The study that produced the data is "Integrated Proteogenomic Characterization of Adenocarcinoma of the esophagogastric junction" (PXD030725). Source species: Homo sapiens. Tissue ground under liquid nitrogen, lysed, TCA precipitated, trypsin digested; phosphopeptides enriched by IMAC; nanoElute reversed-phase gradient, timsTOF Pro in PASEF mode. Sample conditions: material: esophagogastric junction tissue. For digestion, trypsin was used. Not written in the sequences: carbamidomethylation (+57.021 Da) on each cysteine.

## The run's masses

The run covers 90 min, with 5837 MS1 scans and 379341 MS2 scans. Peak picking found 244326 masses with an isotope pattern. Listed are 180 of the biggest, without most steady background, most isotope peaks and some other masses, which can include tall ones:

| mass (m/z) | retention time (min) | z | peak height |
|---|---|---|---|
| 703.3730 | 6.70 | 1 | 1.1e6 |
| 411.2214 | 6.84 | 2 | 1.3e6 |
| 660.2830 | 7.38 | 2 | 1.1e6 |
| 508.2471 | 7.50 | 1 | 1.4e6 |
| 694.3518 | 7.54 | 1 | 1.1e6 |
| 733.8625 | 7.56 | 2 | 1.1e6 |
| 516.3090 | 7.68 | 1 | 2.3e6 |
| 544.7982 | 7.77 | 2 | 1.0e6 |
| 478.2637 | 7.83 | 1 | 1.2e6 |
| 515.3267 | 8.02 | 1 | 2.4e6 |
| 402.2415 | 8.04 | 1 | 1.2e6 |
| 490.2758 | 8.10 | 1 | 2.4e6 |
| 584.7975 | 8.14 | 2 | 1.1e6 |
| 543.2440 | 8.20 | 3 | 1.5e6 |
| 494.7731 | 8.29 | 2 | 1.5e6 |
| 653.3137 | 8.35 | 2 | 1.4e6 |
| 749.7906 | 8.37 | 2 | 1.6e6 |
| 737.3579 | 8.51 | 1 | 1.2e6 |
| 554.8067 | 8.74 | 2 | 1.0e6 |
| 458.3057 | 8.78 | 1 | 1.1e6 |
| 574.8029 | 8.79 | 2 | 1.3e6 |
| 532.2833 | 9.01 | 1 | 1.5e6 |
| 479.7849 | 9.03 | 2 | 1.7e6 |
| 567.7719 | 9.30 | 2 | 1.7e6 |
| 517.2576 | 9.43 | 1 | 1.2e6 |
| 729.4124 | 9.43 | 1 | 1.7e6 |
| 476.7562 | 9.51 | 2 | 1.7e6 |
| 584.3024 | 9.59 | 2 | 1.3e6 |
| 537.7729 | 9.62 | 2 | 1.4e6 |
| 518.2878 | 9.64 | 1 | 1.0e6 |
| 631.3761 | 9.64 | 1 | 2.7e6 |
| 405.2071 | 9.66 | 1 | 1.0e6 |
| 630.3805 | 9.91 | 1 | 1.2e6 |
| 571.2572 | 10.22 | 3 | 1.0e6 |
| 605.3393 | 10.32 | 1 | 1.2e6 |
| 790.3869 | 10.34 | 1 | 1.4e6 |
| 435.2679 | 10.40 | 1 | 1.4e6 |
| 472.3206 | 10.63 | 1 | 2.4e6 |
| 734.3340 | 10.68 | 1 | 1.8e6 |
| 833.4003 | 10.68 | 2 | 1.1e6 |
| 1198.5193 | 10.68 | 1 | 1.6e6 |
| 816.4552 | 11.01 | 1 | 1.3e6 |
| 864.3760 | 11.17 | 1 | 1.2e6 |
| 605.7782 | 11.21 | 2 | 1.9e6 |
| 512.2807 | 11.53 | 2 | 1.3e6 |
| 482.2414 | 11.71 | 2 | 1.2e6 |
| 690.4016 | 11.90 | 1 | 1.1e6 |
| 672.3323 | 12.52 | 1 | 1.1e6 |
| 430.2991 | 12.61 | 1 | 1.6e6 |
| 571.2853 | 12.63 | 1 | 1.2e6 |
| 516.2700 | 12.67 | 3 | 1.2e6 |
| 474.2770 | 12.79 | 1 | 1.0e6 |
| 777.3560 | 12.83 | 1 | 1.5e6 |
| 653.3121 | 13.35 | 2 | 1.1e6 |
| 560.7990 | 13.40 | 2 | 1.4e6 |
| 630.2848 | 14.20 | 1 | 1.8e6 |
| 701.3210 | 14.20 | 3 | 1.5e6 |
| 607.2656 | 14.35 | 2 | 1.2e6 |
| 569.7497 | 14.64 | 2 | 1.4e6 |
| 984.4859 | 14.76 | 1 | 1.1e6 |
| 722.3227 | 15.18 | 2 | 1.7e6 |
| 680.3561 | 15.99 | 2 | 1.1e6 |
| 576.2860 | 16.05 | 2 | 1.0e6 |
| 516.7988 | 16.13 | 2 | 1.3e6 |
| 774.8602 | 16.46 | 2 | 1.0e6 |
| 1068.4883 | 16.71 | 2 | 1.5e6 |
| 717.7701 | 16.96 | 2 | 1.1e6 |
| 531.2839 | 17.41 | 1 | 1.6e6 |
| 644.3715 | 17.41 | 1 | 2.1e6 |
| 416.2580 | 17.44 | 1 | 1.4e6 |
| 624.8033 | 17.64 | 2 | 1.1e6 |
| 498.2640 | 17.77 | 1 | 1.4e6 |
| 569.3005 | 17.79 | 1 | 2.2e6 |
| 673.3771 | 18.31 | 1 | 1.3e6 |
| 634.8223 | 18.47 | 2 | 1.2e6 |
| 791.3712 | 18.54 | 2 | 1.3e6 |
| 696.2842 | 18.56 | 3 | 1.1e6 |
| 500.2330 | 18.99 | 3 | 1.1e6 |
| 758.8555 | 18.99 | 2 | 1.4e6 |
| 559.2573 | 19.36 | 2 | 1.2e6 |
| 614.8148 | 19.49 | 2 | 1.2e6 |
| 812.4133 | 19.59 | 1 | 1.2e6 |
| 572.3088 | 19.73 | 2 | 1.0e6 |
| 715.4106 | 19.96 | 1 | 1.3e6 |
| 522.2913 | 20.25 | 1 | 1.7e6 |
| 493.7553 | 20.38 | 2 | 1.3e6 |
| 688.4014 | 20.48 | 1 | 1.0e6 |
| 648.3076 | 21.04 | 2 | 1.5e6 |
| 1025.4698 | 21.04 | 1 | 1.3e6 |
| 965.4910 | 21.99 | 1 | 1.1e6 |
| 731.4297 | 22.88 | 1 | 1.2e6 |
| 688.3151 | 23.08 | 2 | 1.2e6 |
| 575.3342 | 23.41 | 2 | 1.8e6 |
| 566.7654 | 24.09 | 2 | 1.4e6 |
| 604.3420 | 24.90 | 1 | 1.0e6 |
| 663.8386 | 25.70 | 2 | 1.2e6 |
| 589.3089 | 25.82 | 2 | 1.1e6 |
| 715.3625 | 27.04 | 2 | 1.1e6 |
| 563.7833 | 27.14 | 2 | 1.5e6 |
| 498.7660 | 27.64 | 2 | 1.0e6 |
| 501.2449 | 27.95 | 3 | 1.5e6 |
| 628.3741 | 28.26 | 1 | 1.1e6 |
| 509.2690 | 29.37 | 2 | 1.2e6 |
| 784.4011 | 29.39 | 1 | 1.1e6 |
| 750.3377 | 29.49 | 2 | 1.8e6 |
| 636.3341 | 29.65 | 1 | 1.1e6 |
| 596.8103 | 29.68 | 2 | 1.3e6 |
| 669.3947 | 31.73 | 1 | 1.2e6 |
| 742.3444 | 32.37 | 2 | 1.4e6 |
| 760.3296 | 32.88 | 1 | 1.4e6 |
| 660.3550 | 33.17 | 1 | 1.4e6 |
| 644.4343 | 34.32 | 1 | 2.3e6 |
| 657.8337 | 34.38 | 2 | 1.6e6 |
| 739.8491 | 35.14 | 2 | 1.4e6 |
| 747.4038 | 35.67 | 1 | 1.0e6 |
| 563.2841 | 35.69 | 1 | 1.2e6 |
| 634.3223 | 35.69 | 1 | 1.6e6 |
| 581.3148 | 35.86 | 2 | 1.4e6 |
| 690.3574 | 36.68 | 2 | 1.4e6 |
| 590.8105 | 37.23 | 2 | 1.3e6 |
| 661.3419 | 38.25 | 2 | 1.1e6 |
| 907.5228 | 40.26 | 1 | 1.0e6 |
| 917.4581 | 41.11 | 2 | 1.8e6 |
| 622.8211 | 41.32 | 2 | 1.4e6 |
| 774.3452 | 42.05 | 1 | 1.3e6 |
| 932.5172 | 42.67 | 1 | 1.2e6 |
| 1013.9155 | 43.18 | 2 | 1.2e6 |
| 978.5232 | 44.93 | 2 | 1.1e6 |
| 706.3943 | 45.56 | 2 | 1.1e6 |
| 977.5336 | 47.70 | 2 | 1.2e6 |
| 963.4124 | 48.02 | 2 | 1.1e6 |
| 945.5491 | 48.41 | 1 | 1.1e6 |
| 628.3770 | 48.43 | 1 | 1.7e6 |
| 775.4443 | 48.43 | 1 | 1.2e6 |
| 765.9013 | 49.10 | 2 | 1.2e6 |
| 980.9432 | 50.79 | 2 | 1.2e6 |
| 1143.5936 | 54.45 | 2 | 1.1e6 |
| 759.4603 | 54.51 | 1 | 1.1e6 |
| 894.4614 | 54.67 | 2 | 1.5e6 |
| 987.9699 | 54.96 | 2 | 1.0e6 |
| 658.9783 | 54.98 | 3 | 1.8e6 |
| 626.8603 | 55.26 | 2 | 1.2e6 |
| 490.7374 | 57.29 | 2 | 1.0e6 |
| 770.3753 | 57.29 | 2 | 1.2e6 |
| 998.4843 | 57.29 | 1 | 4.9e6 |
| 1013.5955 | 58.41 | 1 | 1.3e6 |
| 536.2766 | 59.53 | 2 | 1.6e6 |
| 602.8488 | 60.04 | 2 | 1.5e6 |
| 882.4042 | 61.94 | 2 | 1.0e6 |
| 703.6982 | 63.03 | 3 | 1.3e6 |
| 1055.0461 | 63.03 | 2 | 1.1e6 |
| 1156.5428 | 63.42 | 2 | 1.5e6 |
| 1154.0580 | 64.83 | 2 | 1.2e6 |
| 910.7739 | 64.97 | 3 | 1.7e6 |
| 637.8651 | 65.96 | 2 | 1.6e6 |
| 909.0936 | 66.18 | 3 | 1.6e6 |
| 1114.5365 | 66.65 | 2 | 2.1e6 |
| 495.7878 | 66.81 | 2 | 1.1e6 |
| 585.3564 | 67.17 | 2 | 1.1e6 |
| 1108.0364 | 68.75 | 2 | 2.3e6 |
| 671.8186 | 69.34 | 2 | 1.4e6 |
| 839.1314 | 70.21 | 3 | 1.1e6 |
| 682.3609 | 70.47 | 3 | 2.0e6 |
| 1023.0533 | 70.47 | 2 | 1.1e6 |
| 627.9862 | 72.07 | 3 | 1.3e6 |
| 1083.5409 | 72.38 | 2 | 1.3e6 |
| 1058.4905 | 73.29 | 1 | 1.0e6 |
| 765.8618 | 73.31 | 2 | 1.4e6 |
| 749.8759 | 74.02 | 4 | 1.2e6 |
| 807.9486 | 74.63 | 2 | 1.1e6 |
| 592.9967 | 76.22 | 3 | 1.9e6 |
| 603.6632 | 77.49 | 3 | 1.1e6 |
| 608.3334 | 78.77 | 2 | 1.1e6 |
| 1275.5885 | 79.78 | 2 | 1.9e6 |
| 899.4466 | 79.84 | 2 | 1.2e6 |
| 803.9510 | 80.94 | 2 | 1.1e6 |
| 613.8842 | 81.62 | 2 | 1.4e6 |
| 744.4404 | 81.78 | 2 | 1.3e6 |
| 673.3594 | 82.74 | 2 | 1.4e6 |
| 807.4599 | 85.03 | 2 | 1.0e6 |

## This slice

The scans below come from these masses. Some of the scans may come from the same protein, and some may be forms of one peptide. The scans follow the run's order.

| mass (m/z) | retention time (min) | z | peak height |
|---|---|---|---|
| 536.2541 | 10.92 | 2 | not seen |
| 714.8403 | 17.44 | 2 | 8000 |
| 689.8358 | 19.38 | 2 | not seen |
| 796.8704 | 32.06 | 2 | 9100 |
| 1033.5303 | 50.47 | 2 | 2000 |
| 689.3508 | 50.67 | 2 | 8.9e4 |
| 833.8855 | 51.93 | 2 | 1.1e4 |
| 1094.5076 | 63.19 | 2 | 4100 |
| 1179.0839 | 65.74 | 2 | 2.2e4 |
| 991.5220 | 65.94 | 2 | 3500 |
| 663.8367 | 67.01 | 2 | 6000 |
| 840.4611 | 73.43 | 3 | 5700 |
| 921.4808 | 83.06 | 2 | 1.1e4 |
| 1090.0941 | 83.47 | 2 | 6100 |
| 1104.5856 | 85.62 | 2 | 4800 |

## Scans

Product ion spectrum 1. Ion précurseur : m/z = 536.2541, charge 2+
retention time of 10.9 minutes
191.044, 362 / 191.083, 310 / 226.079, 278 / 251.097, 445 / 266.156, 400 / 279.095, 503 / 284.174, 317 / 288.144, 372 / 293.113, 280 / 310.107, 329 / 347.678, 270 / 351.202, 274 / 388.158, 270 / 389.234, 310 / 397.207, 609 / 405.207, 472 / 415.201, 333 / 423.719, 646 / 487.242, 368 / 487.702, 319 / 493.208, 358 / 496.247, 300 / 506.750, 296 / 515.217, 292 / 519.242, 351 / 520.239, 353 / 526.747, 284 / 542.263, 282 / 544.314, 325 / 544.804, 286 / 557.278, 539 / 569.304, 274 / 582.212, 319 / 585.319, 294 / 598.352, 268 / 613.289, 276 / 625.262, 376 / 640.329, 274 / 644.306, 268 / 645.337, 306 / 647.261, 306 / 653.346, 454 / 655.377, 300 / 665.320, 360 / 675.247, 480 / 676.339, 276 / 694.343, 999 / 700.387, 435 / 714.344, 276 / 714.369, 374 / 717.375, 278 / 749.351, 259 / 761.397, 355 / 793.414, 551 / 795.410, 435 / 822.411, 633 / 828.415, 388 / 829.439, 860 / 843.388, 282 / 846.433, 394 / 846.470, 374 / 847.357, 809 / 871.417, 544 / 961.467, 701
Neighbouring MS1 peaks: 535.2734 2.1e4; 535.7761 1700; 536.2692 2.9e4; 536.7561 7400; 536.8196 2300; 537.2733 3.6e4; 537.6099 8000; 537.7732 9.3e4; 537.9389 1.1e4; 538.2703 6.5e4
Suggested sequence: DYVHCLHK
Assignment confidence: 99%
From: Integrator complex subunit 1 (INTS1, Q8N201)
What each peak is:
| m/z | ion |
|---|---|
| 251.10 | a2 |
| 279.10 | b2 |
| 284.17 | y2 |
| 347.68 | y5 2+ |
| 397.21 | y6 2+ |
| 515.22 | b4 |
| 557.28 | y4 |
| 675.25 | b5 |
| 694.34 | y5 |
| 793.41 | y6 |

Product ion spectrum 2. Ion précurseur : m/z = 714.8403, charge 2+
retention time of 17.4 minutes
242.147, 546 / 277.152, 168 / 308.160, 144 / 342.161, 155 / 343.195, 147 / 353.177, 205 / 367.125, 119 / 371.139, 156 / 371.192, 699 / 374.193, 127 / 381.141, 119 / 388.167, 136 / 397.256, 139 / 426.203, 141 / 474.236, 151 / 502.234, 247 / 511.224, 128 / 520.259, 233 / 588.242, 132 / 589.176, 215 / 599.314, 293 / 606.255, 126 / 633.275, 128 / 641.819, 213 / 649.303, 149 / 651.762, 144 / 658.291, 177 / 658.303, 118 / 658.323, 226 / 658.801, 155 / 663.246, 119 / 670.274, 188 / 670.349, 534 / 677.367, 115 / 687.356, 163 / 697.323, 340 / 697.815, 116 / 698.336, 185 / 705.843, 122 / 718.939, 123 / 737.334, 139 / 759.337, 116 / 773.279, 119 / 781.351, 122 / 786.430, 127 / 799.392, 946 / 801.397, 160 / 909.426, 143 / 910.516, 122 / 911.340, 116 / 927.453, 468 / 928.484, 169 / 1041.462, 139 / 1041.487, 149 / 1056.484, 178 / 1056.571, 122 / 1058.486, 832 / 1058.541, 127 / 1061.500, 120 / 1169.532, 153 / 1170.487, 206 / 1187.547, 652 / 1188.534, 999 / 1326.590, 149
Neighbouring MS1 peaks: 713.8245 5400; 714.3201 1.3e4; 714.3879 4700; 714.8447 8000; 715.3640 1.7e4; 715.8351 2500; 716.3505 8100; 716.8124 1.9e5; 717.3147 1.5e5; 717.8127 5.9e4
Suggested sequence: IQEMQEASDHLK
Assignment confidence: 99%
From: Unconventional myosin-Vc (MYO5C, Q9NQX4)
What each peak is:
| m/z | ion |
|---|---|
| 242.15 | b2 |
| 343.20 | a3 |
| 353.18 | b3-H2O |
| 371.19 | b3 |
| 397.26 | y3 |
| 474.24 | a4 |
| 502.23 | b4 |
| 599.31 | y5 |
| 633.28 | b11-NH3 2+ |
| 649.30 | y11-H2O 2+ |
| 658.30 | y11 2+ |
| 658.80 | y11 2+ isotope |
| 670.35 | y6 |
| 705.84 | p-H2O 2+ |
| 759.34 | b6 |
| 799.39 | y7 |
| 909.43 | y8-H2O |
| 927.45 | y8 |
| 1041.46 | y9-NH3 |
| 1058.49 | y9 |
| 1169.53 | y10-H2O |
| 1170.49 | y10-NH3 |
| 1187.55 | y10 |

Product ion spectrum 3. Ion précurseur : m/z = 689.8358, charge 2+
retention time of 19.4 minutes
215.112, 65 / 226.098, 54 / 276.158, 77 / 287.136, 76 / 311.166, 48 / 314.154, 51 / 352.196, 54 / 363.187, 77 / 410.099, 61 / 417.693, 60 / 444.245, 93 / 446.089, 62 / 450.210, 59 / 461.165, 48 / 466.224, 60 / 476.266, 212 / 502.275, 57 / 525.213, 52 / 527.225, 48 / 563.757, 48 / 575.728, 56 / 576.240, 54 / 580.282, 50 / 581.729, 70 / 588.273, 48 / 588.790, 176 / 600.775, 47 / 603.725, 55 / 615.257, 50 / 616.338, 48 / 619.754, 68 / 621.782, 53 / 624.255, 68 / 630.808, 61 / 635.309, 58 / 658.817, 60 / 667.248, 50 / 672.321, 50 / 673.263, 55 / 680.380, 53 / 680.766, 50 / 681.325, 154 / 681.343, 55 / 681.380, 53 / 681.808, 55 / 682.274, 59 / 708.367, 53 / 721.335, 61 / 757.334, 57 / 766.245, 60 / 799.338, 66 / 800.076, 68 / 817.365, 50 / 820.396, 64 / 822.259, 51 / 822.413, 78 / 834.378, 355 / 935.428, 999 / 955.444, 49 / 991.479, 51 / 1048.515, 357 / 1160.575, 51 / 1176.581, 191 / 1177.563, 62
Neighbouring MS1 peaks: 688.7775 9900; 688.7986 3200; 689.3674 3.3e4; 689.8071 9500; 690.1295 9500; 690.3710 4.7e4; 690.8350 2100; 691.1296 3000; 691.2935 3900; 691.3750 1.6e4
Suggested sequence: TTQLTNDELSEK
Assignment confidence: 99%
From: Metaxin-2 (MTX2, O75431)
What each peak is:
| m/z | ion |
|---|---|
| 276.16 | y2 |
| 363.19 | y3 |
| 417.69 | y7 2+ |
| 444.25 | b4 |
| 476.27 | y4 |
| 580.28 | y10-NH3 2+ |
| 588.79 | y10 2+ |
| 630.81 | y11-NH3 2+ |
| 681.33 | p-NH3 2+ |
| 757.33 | b7-NH3 |
| 817.37 | y7-NH3 |
| 834.38 | y7 |
| 935.43 | y8 |
| 1048.52 | y9 |
| 1176.58 | y10 |

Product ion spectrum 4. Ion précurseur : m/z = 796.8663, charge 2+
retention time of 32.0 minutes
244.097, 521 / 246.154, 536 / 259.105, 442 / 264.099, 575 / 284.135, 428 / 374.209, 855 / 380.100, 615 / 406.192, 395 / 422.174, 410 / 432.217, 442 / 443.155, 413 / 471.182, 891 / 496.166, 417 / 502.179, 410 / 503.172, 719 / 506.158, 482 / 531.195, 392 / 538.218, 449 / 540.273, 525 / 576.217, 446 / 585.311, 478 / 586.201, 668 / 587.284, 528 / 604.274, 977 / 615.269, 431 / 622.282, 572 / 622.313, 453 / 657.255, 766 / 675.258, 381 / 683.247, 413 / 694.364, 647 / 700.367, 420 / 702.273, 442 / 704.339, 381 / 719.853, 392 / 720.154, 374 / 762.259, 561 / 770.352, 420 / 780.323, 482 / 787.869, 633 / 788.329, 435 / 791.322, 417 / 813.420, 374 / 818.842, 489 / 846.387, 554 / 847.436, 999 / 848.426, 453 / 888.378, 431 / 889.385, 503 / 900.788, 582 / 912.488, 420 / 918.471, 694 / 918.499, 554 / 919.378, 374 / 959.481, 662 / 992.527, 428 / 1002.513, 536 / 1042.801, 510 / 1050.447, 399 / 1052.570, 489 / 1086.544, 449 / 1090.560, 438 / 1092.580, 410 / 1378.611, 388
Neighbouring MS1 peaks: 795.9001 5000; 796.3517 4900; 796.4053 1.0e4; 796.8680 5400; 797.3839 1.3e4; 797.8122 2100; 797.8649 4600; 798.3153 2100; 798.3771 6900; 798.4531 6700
Suggested sequence: SQDGDTAACSLIQAR
Assignment confidence: 90%
From: Integrator complex subunit 1 (INTS1, Q8N201)
What each peak is:
| m/z | ion |
|---|---|
| 246.15 | y2 |
| 374.21 | y3 |
| 503.17 | b5 |
| 586.20 | b6-H2O |
| 657.26 | b7-H2O |
| 675.26 | b7 |
| 787.87 | p-H2O 2+ |
| 847.44 | y7 |
| 918.47 | y8 |
| 1090.56 | y10 |

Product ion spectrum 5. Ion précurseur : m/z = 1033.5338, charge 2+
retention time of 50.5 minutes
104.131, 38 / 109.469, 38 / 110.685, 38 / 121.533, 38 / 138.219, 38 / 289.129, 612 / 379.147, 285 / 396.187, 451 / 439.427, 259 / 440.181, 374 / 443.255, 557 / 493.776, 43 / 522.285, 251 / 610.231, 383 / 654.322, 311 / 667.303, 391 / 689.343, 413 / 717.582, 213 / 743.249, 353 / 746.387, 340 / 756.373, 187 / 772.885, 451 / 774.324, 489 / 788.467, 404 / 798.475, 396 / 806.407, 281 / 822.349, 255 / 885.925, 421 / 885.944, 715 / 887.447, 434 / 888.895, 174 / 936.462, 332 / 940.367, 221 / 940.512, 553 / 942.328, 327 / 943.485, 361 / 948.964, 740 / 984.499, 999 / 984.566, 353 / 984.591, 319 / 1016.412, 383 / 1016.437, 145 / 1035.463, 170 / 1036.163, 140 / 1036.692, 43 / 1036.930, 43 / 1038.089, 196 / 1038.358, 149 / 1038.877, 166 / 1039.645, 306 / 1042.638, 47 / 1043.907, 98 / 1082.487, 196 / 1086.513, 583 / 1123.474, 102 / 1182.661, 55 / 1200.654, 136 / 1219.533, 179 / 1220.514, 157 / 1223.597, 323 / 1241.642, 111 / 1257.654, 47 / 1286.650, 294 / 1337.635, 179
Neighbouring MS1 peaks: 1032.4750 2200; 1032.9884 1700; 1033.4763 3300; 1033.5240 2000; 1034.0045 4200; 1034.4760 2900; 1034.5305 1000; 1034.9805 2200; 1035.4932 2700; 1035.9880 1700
Suggested sequence: VPVPEVLLHSEGAASSSVCK
Assignment confidence: 90%
From: Integrator complex subunit 1 (INTS1, Q8N201)
What each peak is:
| m/z | ion |
|---|---|
| 289.13 | y2-H2O |
| 522.29 | b5 |
| 667.30 | y6 |
| 772.89 | y15 2+ |
| 885.94 | y17 2+ |
| 984.59 | b9 |
| 1082.49 | y11 |
| 1182.66 | b11-H2O |
| 1200.65 | b11 |
| 1219.53 | y12 |
| 1257.65 | b12 |

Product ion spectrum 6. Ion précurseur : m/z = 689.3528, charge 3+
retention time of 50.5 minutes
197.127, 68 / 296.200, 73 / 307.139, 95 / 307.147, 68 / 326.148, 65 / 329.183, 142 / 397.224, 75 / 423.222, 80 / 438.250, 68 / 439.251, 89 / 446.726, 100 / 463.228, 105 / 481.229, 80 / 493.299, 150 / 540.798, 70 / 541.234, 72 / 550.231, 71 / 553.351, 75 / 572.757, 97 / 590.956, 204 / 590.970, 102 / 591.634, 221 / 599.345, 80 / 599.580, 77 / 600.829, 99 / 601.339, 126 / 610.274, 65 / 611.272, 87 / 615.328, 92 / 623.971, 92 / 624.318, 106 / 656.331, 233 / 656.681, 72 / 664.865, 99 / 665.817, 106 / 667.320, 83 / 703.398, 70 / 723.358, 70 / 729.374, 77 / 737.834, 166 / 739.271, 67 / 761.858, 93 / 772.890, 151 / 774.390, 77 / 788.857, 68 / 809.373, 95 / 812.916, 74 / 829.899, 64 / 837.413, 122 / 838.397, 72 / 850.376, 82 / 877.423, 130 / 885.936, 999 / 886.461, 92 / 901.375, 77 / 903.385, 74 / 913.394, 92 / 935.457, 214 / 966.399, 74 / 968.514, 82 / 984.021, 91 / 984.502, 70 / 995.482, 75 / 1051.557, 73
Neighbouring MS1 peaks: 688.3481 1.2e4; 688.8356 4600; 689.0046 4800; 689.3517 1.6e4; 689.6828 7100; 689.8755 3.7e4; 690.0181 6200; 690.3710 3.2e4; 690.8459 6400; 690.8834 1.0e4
Same neutral mass as scan 5, in a different charge state and at about the same time. Shared peaks include scan 5's y6, y15 2+ and y17 2+.
Suggested sequence: VPVPEVLLHSEGAASSSVCK
Assignment confidence: 99%
From: Integrator complex subunit 1 (INTS1, Q8N201)
What each peak is:
| m/z | ion |
|---|---|
| 197.13 | b2 |
| 296.20 | b3 |
| 307.15 | y2 |
| 423.22 | int(PVPE) |
| 600.83 | b11 2+ |
| 610.27 | y12 2+ |
| 656.33 | y19 3+ |
| 664.87 | b13 2+ |
| 667.32 | y6 |
| 723.36 | y14 2+ |
| 772.89 | y15 2+ |
| 809.37 | y8 |
| 837.41 | y16 2+ |
| 877.42 | y17-NH3 2+ |
| 885.94 | y17 2+ |
| 935.46 | y18 2+ |

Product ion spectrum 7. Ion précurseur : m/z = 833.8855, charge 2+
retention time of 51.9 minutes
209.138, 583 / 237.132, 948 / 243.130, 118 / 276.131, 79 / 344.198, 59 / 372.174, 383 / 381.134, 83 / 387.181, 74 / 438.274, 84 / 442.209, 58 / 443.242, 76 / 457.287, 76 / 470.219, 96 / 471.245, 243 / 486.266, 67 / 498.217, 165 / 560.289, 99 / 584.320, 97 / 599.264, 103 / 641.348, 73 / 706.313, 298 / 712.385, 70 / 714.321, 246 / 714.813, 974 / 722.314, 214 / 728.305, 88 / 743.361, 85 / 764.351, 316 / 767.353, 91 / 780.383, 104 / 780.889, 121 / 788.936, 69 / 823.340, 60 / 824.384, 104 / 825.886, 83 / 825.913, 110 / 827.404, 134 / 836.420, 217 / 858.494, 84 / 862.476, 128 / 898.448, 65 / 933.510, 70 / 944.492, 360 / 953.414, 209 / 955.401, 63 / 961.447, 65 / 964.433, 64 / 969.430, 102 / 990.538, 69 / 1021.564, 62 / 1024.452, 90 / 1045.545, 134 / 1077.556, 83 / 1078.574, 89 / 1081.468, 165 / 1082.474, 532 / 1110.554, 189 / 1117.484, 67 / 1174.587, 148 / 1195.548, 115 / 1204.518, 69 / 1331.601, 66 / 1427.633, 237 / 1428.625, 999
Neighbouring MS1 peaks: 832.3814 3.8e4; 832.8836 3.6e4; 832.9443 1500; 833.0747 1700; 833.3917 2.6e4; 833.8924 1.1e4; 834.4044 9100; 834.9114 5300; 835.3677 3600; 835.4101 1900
Suggested sequence: ALENRGADASM(ox)ACRK at M+1
Assignment confidence: 50%
From: Integrator complex subunit 1 (INTS1, Q8N201), if the peptide is right
What each peak is:
| m/z | ion |
|---|---|
| 584.32 | b5 |
| 641.35 | b6 |
| 712.39 | b7 |
| 824.38 | p-H2O 2+ |
| 827.40 | b8 |
| 898.45 | b9 |
| 1082.47 | y10 |
| 1174.59 | y11-CH4SO |

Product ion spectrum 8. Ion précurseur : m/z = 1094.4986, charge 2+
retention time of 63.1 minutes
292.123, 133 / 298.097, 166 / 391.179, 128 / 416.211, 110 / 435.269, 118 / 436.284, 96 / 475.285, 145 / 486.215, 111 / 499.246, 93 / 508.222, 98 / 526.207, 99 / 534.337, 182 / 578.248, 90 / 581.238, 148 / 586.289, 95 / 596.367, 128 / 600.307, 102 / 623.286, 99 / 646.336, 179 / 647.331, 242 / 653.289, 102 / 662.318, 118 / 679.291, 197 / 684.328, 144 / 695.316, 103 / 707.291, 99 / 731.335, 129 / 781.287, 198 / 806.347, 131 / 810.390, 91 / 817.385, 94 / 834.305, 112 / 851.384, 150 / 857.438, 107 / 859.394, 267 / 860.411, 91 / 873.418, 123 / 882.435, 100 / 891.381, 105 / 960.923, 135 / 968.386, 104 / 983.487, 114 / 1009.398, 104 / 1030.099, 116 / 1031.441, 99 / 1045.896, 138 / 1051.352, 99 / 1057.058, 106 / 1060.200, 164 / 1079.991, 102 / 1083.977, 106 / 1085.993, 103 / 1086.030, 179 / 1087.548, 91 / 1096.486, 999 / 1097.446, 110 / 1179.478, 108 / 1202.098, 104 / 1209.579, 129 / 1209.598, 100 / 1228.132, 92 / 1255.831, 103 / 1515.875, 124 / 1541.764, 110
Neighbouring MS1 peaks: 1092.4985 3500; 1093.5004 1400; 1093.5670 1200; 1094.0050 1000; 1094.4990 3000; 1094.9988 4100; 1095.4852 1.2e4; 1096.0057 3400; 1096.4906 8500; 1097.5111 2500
Suggested sequence: EGEEVYSWSESQDQVFLR
Assignment confidence: 60%
From: Integrator complex subunit 1 (INTS1, Q8N201), if the peptide is right
What each peak is:
| m/z | ion |
|---|---|
| 298.10 | b3-H2O |
| 435.27 | y3 |
| 526.21 | b5-H2O |
| 534.34 | y4 |
| 679.29 | a6 |
| 707.29 | b6 |
| 1085.99 | p-NH3 2+ |

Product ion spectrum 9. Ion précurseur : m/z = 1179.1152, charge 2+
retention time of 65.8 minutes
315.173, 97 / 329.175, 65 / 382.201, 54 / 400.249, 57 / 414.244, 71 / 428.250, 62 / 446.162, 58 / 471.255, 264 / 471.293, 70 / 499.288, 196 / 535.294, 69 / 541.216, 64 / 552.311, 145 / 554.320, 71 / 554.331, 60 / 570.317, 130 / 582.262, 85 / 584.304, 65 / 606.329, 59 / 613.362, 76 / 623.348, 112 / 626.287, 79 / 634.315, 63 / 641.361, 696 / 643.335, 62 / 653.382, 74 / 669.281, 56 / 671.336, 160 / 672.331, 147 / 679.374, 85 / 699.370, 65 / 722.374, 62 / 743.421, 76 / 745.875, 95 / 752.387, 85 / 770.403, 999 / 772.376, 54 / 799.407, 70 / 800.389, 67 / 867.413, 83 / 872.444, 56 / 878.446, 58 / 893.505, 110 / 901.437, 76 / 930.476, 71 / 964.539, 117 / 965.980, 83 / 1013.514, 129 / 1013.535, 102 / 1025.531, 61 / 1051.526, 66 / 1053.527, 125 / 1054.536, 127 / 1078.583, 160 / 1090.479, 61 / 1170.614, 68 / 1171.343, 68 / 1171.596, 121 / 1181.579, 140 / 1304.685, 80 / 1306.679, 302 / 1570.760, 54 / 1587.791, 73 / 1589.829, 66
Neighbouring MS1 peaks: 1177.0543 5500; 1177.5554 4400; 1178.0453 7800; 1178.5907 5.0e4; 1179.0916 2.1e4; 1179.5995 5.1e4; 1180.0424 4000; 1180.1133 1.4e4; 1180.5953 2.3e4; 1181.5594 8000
Suggested sequence: VSQIAAAEPWPENATLYQQLK
Assignment confidence: 99%
From: Metaxin-2 (MTX2, O75431)
What each peak is:
| m/z | ion |
|---|---|
| 428.25 | b4 |
| 471.29 | a5 |
| 499.29 | b5 |
| 552.31 | b6-H2O |
| 570.32 | b6 |
| 613.36 | a7 |
| 623.35 | b7-H2O |
| 641.36 | b7 |
| 679.37 | y5 |
| 745.88 | y12 2+ |
| 752.39 | b8-H2O |
| 770.40 | b8 |
| 893.51 | y7 |
| 964.54 | y8 |
| 1013.51 | y18-NH3 2+ |
| 1025.53 | a10 |
| 1053.53 | b10 |
| 1054.54 | b10 isotope |
| 1078.58 | y9 |
| 1170.61 | p-NH3 2+ |
| 1304.69 | y11 |
| 1570.76 | y13-NH3 |
| 1587.79 | y13 |

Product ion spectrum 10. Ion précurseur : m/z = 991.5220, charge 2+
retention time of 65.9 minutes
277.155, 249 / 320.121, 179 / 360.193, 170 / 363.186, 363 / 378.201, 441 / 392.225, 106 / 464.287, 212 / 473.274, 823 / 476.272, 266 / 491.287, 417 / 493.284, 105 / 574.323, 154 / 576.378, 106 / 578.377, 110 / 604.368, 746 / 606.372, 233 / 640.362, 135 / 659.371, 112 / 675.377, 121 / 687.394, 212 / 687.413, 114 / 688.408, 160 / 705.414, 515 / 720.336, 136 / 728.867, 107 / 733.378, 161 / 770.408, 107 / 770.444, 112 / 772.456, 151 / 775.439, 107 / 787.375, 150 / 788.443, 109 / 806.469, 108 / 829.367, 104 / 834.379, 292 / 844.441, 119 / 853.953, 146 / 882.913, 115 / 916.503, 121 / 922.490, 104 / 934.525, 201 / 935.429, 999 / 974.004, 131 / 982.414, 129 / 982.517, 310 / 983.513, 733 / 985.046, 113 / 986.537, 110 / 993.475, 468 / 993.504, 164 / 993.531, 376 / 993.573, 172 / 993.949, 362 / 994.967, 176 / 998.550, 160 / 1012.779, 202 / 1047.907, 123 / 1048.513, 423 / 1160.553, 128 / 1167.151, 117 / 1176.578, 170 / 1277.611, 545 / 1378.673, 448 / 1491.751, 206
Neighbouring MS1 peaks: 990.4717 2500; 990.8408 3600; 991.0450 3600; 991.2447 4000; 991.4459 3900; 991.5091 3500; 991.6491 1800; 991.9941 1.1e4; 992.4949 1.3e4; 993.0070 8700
Against scan 3, the neutral mass is about 603.37 Da heavier. Recurring here: scan 3's y3, y4, y7, y8, y9 and y10.
Suggested sequence: LYTILTTQLTNDELSEK
Assignment confidence: 99%
From: Metaxin-2 (MTX2, O75431)
What each peak is:
| m/z | ion |
|---|---|
| 277.16 | b2 |
| 360.19 | b3-H2O |
| 363.19 | y3 |
| 378.20 | b3 |
| 473.27 | b4-H2O |
| 476.27 | y4 |
| 491.29 | b4 |
| 576.38 | a5 |
| 604.37 | b5 |
| 687.41 | b6-H2O |
| 705.41 | b6 |
| 720.34 | y6 |
| 788.44 | b7-H2O |
| 806.47 | b7 |
| 834.38 | y7 |
| 844.44 | y15-H2O 2+ |
| 916.50 | b8-H2O |
| 934.53 | b8 |
| 935.43 | y8 |
| 982.52 | p-H2O 2+ |
| 1048.51 | y9 |
| 1176.58 | y10 |
| 1277.61 | y11 |
| 1378.67 | y12 |
| 1491.75 | y13 |

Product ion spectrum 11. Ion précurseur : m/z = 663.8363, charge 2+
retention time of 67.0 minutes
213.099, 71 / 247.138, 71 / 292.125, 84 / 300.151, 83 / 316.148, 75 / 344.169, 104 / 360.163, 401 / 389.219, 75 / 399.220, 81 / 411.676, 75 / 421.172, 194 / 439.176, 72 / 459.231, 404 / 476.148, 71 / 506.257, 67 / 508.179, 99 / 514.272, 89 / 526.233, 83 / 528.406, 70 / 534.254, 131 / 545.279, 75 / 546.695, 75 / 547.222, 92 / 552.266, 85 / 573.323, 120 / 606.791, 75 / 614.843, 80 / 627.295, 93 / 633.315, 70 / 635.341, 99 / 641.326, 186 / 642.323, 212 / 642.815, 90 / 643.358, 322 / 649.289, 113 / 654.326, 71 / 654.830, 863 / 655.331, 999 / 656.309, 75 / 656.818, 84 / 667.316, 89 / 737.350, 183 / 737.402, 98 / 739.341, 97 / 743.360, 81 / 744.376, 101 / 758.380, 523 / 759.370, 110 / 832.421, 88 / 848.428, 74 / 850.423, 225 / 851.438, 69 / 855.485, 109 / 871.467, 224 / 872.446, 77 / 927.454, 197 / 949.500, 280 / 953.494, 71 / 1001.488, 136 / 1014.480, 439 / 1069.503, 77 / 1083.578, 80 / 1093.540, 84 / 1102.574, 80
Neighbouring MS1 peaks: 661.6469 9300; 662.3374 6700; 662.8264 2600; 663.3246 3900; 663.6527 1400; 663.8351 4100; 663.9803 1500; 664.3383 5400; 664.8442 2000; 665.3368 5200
Suggested sequence: QPTELDALVFGH
Assignment confidence: 99%
From: Metaxin-2 (MTX2, O75431)
What each peak is:
| m/z | ion |
|---|---|
| 213.10 | y2 |
| 360.16 | y3 |
| 399.22 | int(DALV) |
| 439.18 | b4-NH3 |
| 459.23 | y4 |
| 552.27 | b5-NH3 |
| 627.30 | int(PTELDA) |
| 643.36 | y6 |
| 654.83 | p-H2O 2+ |
| 655.33 | p-NH3 2+ |
| 737.35 | b7-H2O |
| 758.38 | y7 |
| 850.42 | b8-H2O |
| 871.47 | y8 |
| 949.50 | b9-H2O |

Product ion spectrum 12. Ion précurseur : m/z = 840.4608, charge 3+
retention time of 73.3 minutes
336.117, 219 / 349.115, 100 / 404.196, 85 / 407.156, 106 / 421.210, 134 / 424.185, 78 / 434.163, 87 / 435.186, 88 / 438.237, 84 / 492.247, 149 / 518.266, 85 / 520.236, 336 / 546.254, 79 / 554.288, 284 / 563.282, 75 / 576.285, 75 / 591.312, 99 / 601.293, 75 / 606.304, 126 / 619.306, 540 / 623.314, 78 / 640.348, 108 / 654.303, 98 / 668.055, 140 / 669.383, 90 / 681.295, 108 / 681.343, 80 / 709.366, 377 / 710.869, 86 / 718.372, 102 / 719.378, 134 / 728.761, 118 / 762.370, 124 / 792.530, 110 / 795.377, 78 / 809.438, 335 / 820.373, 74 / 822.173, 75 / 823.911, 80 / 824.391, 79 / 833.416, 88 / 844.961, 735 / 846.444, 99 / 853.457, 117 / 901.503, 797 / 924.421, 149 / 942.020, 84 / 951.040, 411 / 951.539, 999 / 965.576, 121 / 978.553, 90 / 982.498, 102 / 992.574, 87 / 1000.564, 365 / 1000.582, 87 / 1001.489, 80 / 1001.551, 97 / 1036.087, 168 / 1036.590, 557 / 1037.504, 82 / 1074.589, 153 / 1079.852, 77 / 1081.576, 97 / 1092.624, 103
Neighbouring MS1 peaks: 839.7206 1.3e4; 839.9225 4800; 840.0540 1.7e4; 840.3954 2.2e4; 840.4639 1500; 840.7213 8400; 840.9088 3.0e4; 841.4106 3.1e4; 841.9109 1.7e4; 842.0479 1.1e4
Suggested sequence: GDYLAVVLATQGHTQVLIHQLSR
Assignment confidence: 90%
From: Ribosome biogenesis protein BOP1 (BOP1, Q14137)
What each peak is:
| m/z | ion |
|---|---|
| 336.12 | b3 |
| 492.25 | a5 |
| 520.24 | b5 |
| 591.31 | a6 |
| 601.29 | b6-H2O |
| 619.31 | b6 |
| 623.31 | y5-NH3 |
| 640.35 | y5 |
| 718.37 | b7 |
| 809.44 | y14 2+ |
| 844.96 | y15 2+ |
| 901.50 | y16 2+ |
| 942.02 | y17-H2O 2+ |
| 951.04 | y17 2+ |
| 965.58 | y8 |
| 1000.58 | y18 2+ |
| 1036.09 | y19 2+ |
| 1092.62 | y20 2+ |

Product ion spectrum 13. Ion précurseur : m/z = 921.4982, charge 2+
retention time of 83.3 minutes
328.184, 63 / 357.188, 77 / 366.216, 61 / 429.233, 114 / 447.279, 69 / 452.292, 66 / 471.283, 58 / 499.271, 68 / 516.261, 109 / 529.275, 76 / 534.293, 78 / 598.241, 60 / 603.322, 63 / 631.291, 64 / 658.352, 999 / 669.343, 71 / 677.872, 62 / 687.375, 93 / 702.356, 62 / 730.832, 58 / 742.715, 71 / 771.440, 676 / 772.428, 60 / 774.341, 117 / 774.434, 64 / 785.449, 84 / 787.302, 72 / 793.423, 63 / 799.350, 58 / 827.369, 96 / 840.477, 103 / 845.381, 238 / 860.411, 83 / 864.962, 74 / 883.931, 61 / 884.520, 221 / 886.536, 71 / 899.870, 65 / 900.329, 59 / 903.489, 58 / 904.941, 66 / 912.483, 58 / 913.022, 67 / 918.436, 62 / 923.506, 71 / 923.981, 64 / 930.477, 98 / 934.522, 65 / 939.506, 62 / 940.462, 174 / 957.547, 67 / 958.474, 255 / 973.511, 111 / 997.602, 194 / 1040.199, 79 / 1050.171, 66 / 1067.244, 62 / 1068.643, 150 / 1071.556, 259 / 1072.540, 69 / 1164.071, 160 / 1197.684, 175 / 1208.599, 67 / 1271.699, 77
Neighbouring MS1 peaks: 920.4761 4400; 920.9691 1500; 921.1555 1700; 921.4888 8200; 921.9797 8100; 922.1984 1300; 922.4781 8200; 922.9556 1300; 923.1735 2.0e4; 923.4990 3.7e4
Suggested sequence: LVDTSEEALLLPDWLK
Assignment confidence: 99%
From: Integrator complex subunit 1 (INTS1, Q8N201)
What each peak is:
| m/z | ion |
|---|---|
| 328.18 | b3 |
| 429.23 | b4 |
| 516.26 | b5 |
| 658.35 | y5 |
| 771.44 | y6 |
| 774.34 | b7 |
| 827.37 | b8-H2O |
| 845.38 | b8 |
| 864.96 | y15 2+ |
| 884.52 | y7 |
| 912.48 | p-H2O 2+ |
| 930.48 | a9 |
| 940.46 | b9-H2O |
| 958.47 | b9 |
| 997.60 | y8 |
| 1068.64 | y9 |
| 1071.56 | b10 |
| 1197.68 | y10 |

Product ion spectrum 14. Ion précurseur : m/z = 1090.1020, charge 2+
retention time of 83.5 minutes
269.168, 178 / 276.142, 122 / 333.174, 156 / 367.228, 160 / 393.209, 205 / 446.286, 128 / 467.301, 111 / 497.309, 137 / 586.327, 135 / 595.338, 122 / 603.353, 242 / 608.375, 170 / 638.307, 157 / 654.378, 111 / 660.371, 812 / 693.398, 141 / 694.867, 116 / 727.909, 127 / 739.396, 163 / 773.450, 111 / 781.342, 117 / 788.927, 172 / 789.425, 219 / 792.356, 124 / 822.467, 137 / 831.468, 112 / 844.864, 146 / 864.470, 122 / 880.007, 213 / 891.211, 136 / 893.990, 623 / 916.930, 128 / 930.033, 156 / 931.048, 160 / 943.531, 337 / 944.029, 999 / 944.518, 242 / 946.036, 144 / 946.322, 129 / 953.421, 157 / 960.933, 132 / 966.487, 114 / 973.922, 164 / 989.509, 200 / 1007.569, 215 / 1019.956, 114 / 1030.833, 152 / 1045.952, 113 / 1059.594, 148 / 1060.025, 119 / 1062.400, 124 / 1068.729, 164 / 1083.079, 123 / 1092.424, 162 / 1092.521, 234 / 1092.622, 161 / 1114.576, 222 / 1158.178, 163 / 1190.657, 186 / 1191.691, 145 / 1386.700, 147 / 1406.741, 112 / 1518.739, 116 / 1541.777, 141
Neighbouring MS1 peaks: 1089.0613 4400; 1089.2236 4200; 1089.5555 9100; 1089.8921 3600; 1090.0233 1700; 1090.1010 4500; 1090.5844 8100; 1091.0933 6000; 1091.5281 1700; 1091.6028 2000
Suggested sequence: VPFIHVGNQVVSELGPIVQF
Assignment confidence: 90%
From: Metaxin-2 (MTX2, O75431)
What each peak is:
| m/z | ion |
|---|---|
| 393.21 | y3 |
| 586.33 | y5-NH3 |
| 603.35 | y5 |
| 660.37 | y6 |
| 693.40 | b6 |
| 694.87 | b13-H2O 2+ |
| 773.45 | y7 |
| 788.93 | b15 2+ |
| 789.43 | b15 2+ isotope |
| 864.47 | b8 |
| 893.99 | b17 2+ |
| 943.53 | b18 2+ |
| 1007.57 | b19 2+ |
| 1190.66 | b11 |
| 1406.74 | b13 |

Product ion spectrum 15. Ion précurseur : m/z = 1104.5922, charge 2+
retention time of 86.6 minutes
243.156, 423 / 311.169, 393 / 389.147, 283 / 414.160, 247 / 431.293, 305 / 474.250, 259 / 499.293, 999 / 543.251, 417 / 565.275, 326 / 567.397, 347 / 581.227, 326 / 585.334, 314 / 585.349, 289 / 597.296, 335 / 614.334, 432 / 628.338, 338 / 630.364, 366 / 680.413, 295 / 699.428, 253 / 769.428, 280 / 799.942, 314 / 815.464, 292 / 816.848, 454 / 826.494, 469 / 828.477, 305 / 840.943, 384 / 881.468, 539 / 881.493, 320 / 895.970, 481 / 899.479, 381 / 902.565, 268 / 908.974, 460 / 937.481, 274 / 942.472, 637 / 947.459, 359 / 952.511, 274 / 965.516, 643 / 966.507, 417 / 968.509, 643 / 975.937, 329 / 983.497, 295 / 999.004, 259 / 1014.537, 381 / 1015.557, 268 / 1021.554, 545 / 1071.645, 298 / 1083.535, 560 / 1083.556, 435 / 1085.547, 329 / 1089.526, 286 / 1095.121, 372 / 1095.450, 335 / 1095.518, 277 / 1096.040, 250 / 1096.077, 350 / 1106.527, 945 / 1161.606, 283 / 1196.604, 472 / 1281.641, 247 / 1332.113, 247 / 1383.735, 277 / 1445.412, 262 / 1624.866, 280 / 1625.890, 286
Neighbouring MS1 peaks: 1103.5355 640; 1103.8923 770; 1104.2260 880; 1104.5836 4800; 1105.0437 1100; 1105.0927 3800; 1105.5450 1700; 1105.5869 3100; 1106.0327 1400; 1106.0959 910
Suggested sequence: VLLQMLQWLDSPGVEGGPLR
Assignment confidence: 90%
From: Integrator complex subunit 1 (INTS1, Q8N201)
What each peak is:
| m/z | ion |
|---|---|
| 499.29 | y5 |
| 585.35 | b5 |
| 628.34 | y6 |
| 680.41 | b6-H2O |
| 826.49 | b7 |
| 881.49 | y9 |
| 968.51 | y10 |
| 1083.54 | y11 |
| 1096.08 | p-NH3 2+ |
| 1196.60 | y12 |

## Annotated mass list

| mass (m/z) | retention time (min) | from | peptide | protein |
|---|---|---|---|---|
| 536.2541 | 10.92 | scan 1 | DYVHCLHK | INTS1 |
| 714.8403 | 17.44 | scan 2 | IQEMQEASDHLK | MYO5C |
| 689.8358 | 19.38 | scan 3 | TTQLTNDELSEK | MTX2 |
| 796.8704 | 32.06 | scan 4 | SQDGDTAACSLIQAR | INTS1 |
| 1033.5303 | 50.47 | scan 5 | VPVPEVLLHSEGAASSSVCK | INTS1 |
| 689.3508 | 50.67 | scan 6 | VPVPEVLLHSEGAASSSVCK | INTS1 |
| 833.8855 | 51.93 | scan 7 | ALENRGADASM(ox)ACRK at M+1 (uncertain) | INTS1, if the peptide is right |
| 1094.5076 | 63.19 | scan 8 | EGEEVYSWSESQDQVFLR (uncertain) | INTS1, if the peptide is right |
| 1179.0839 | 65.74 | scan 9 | VSQIAAAEPWPENATLYQQLK | MTX2 |
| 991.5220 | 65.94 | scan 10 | LYTILTTQLTNDELSEK | MTX2 |
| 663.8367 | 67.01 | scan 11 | QPTELDALVFGH | MTX2 |
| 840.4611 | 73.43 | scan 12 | GDYLAVVLATQGHTQVLIHQLSR | BOP1 |
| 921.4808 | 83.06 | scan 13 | LVDTSEEALLLPDWLK | INTS1 |
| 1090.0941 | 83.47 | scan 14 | VPFIHVGNQVVSELGPIVQF | MTX2 |
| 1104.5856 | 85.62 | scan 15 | VLLQMLQWLDSPGVEGGPLR | INTS1 |

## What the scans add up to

- Scans 1, 4, 5, 6, 13 and 15: 5 peptides of Integrator complex subunit 1 (INTS1, Q8N201). These scans cover residues 607-614, 1205-1220, 1459-1478, 1747-1761 and 1815-1834 of its 2190 residues. Scans 7 and 8 may belong here too.
- Scans 3, 9, 10, 11 and 14: 5 peptides of Metaxin-2 (MTX2, O75431). These scans cover residues 9-29, 72-91 and 207-235 of its 263 residues.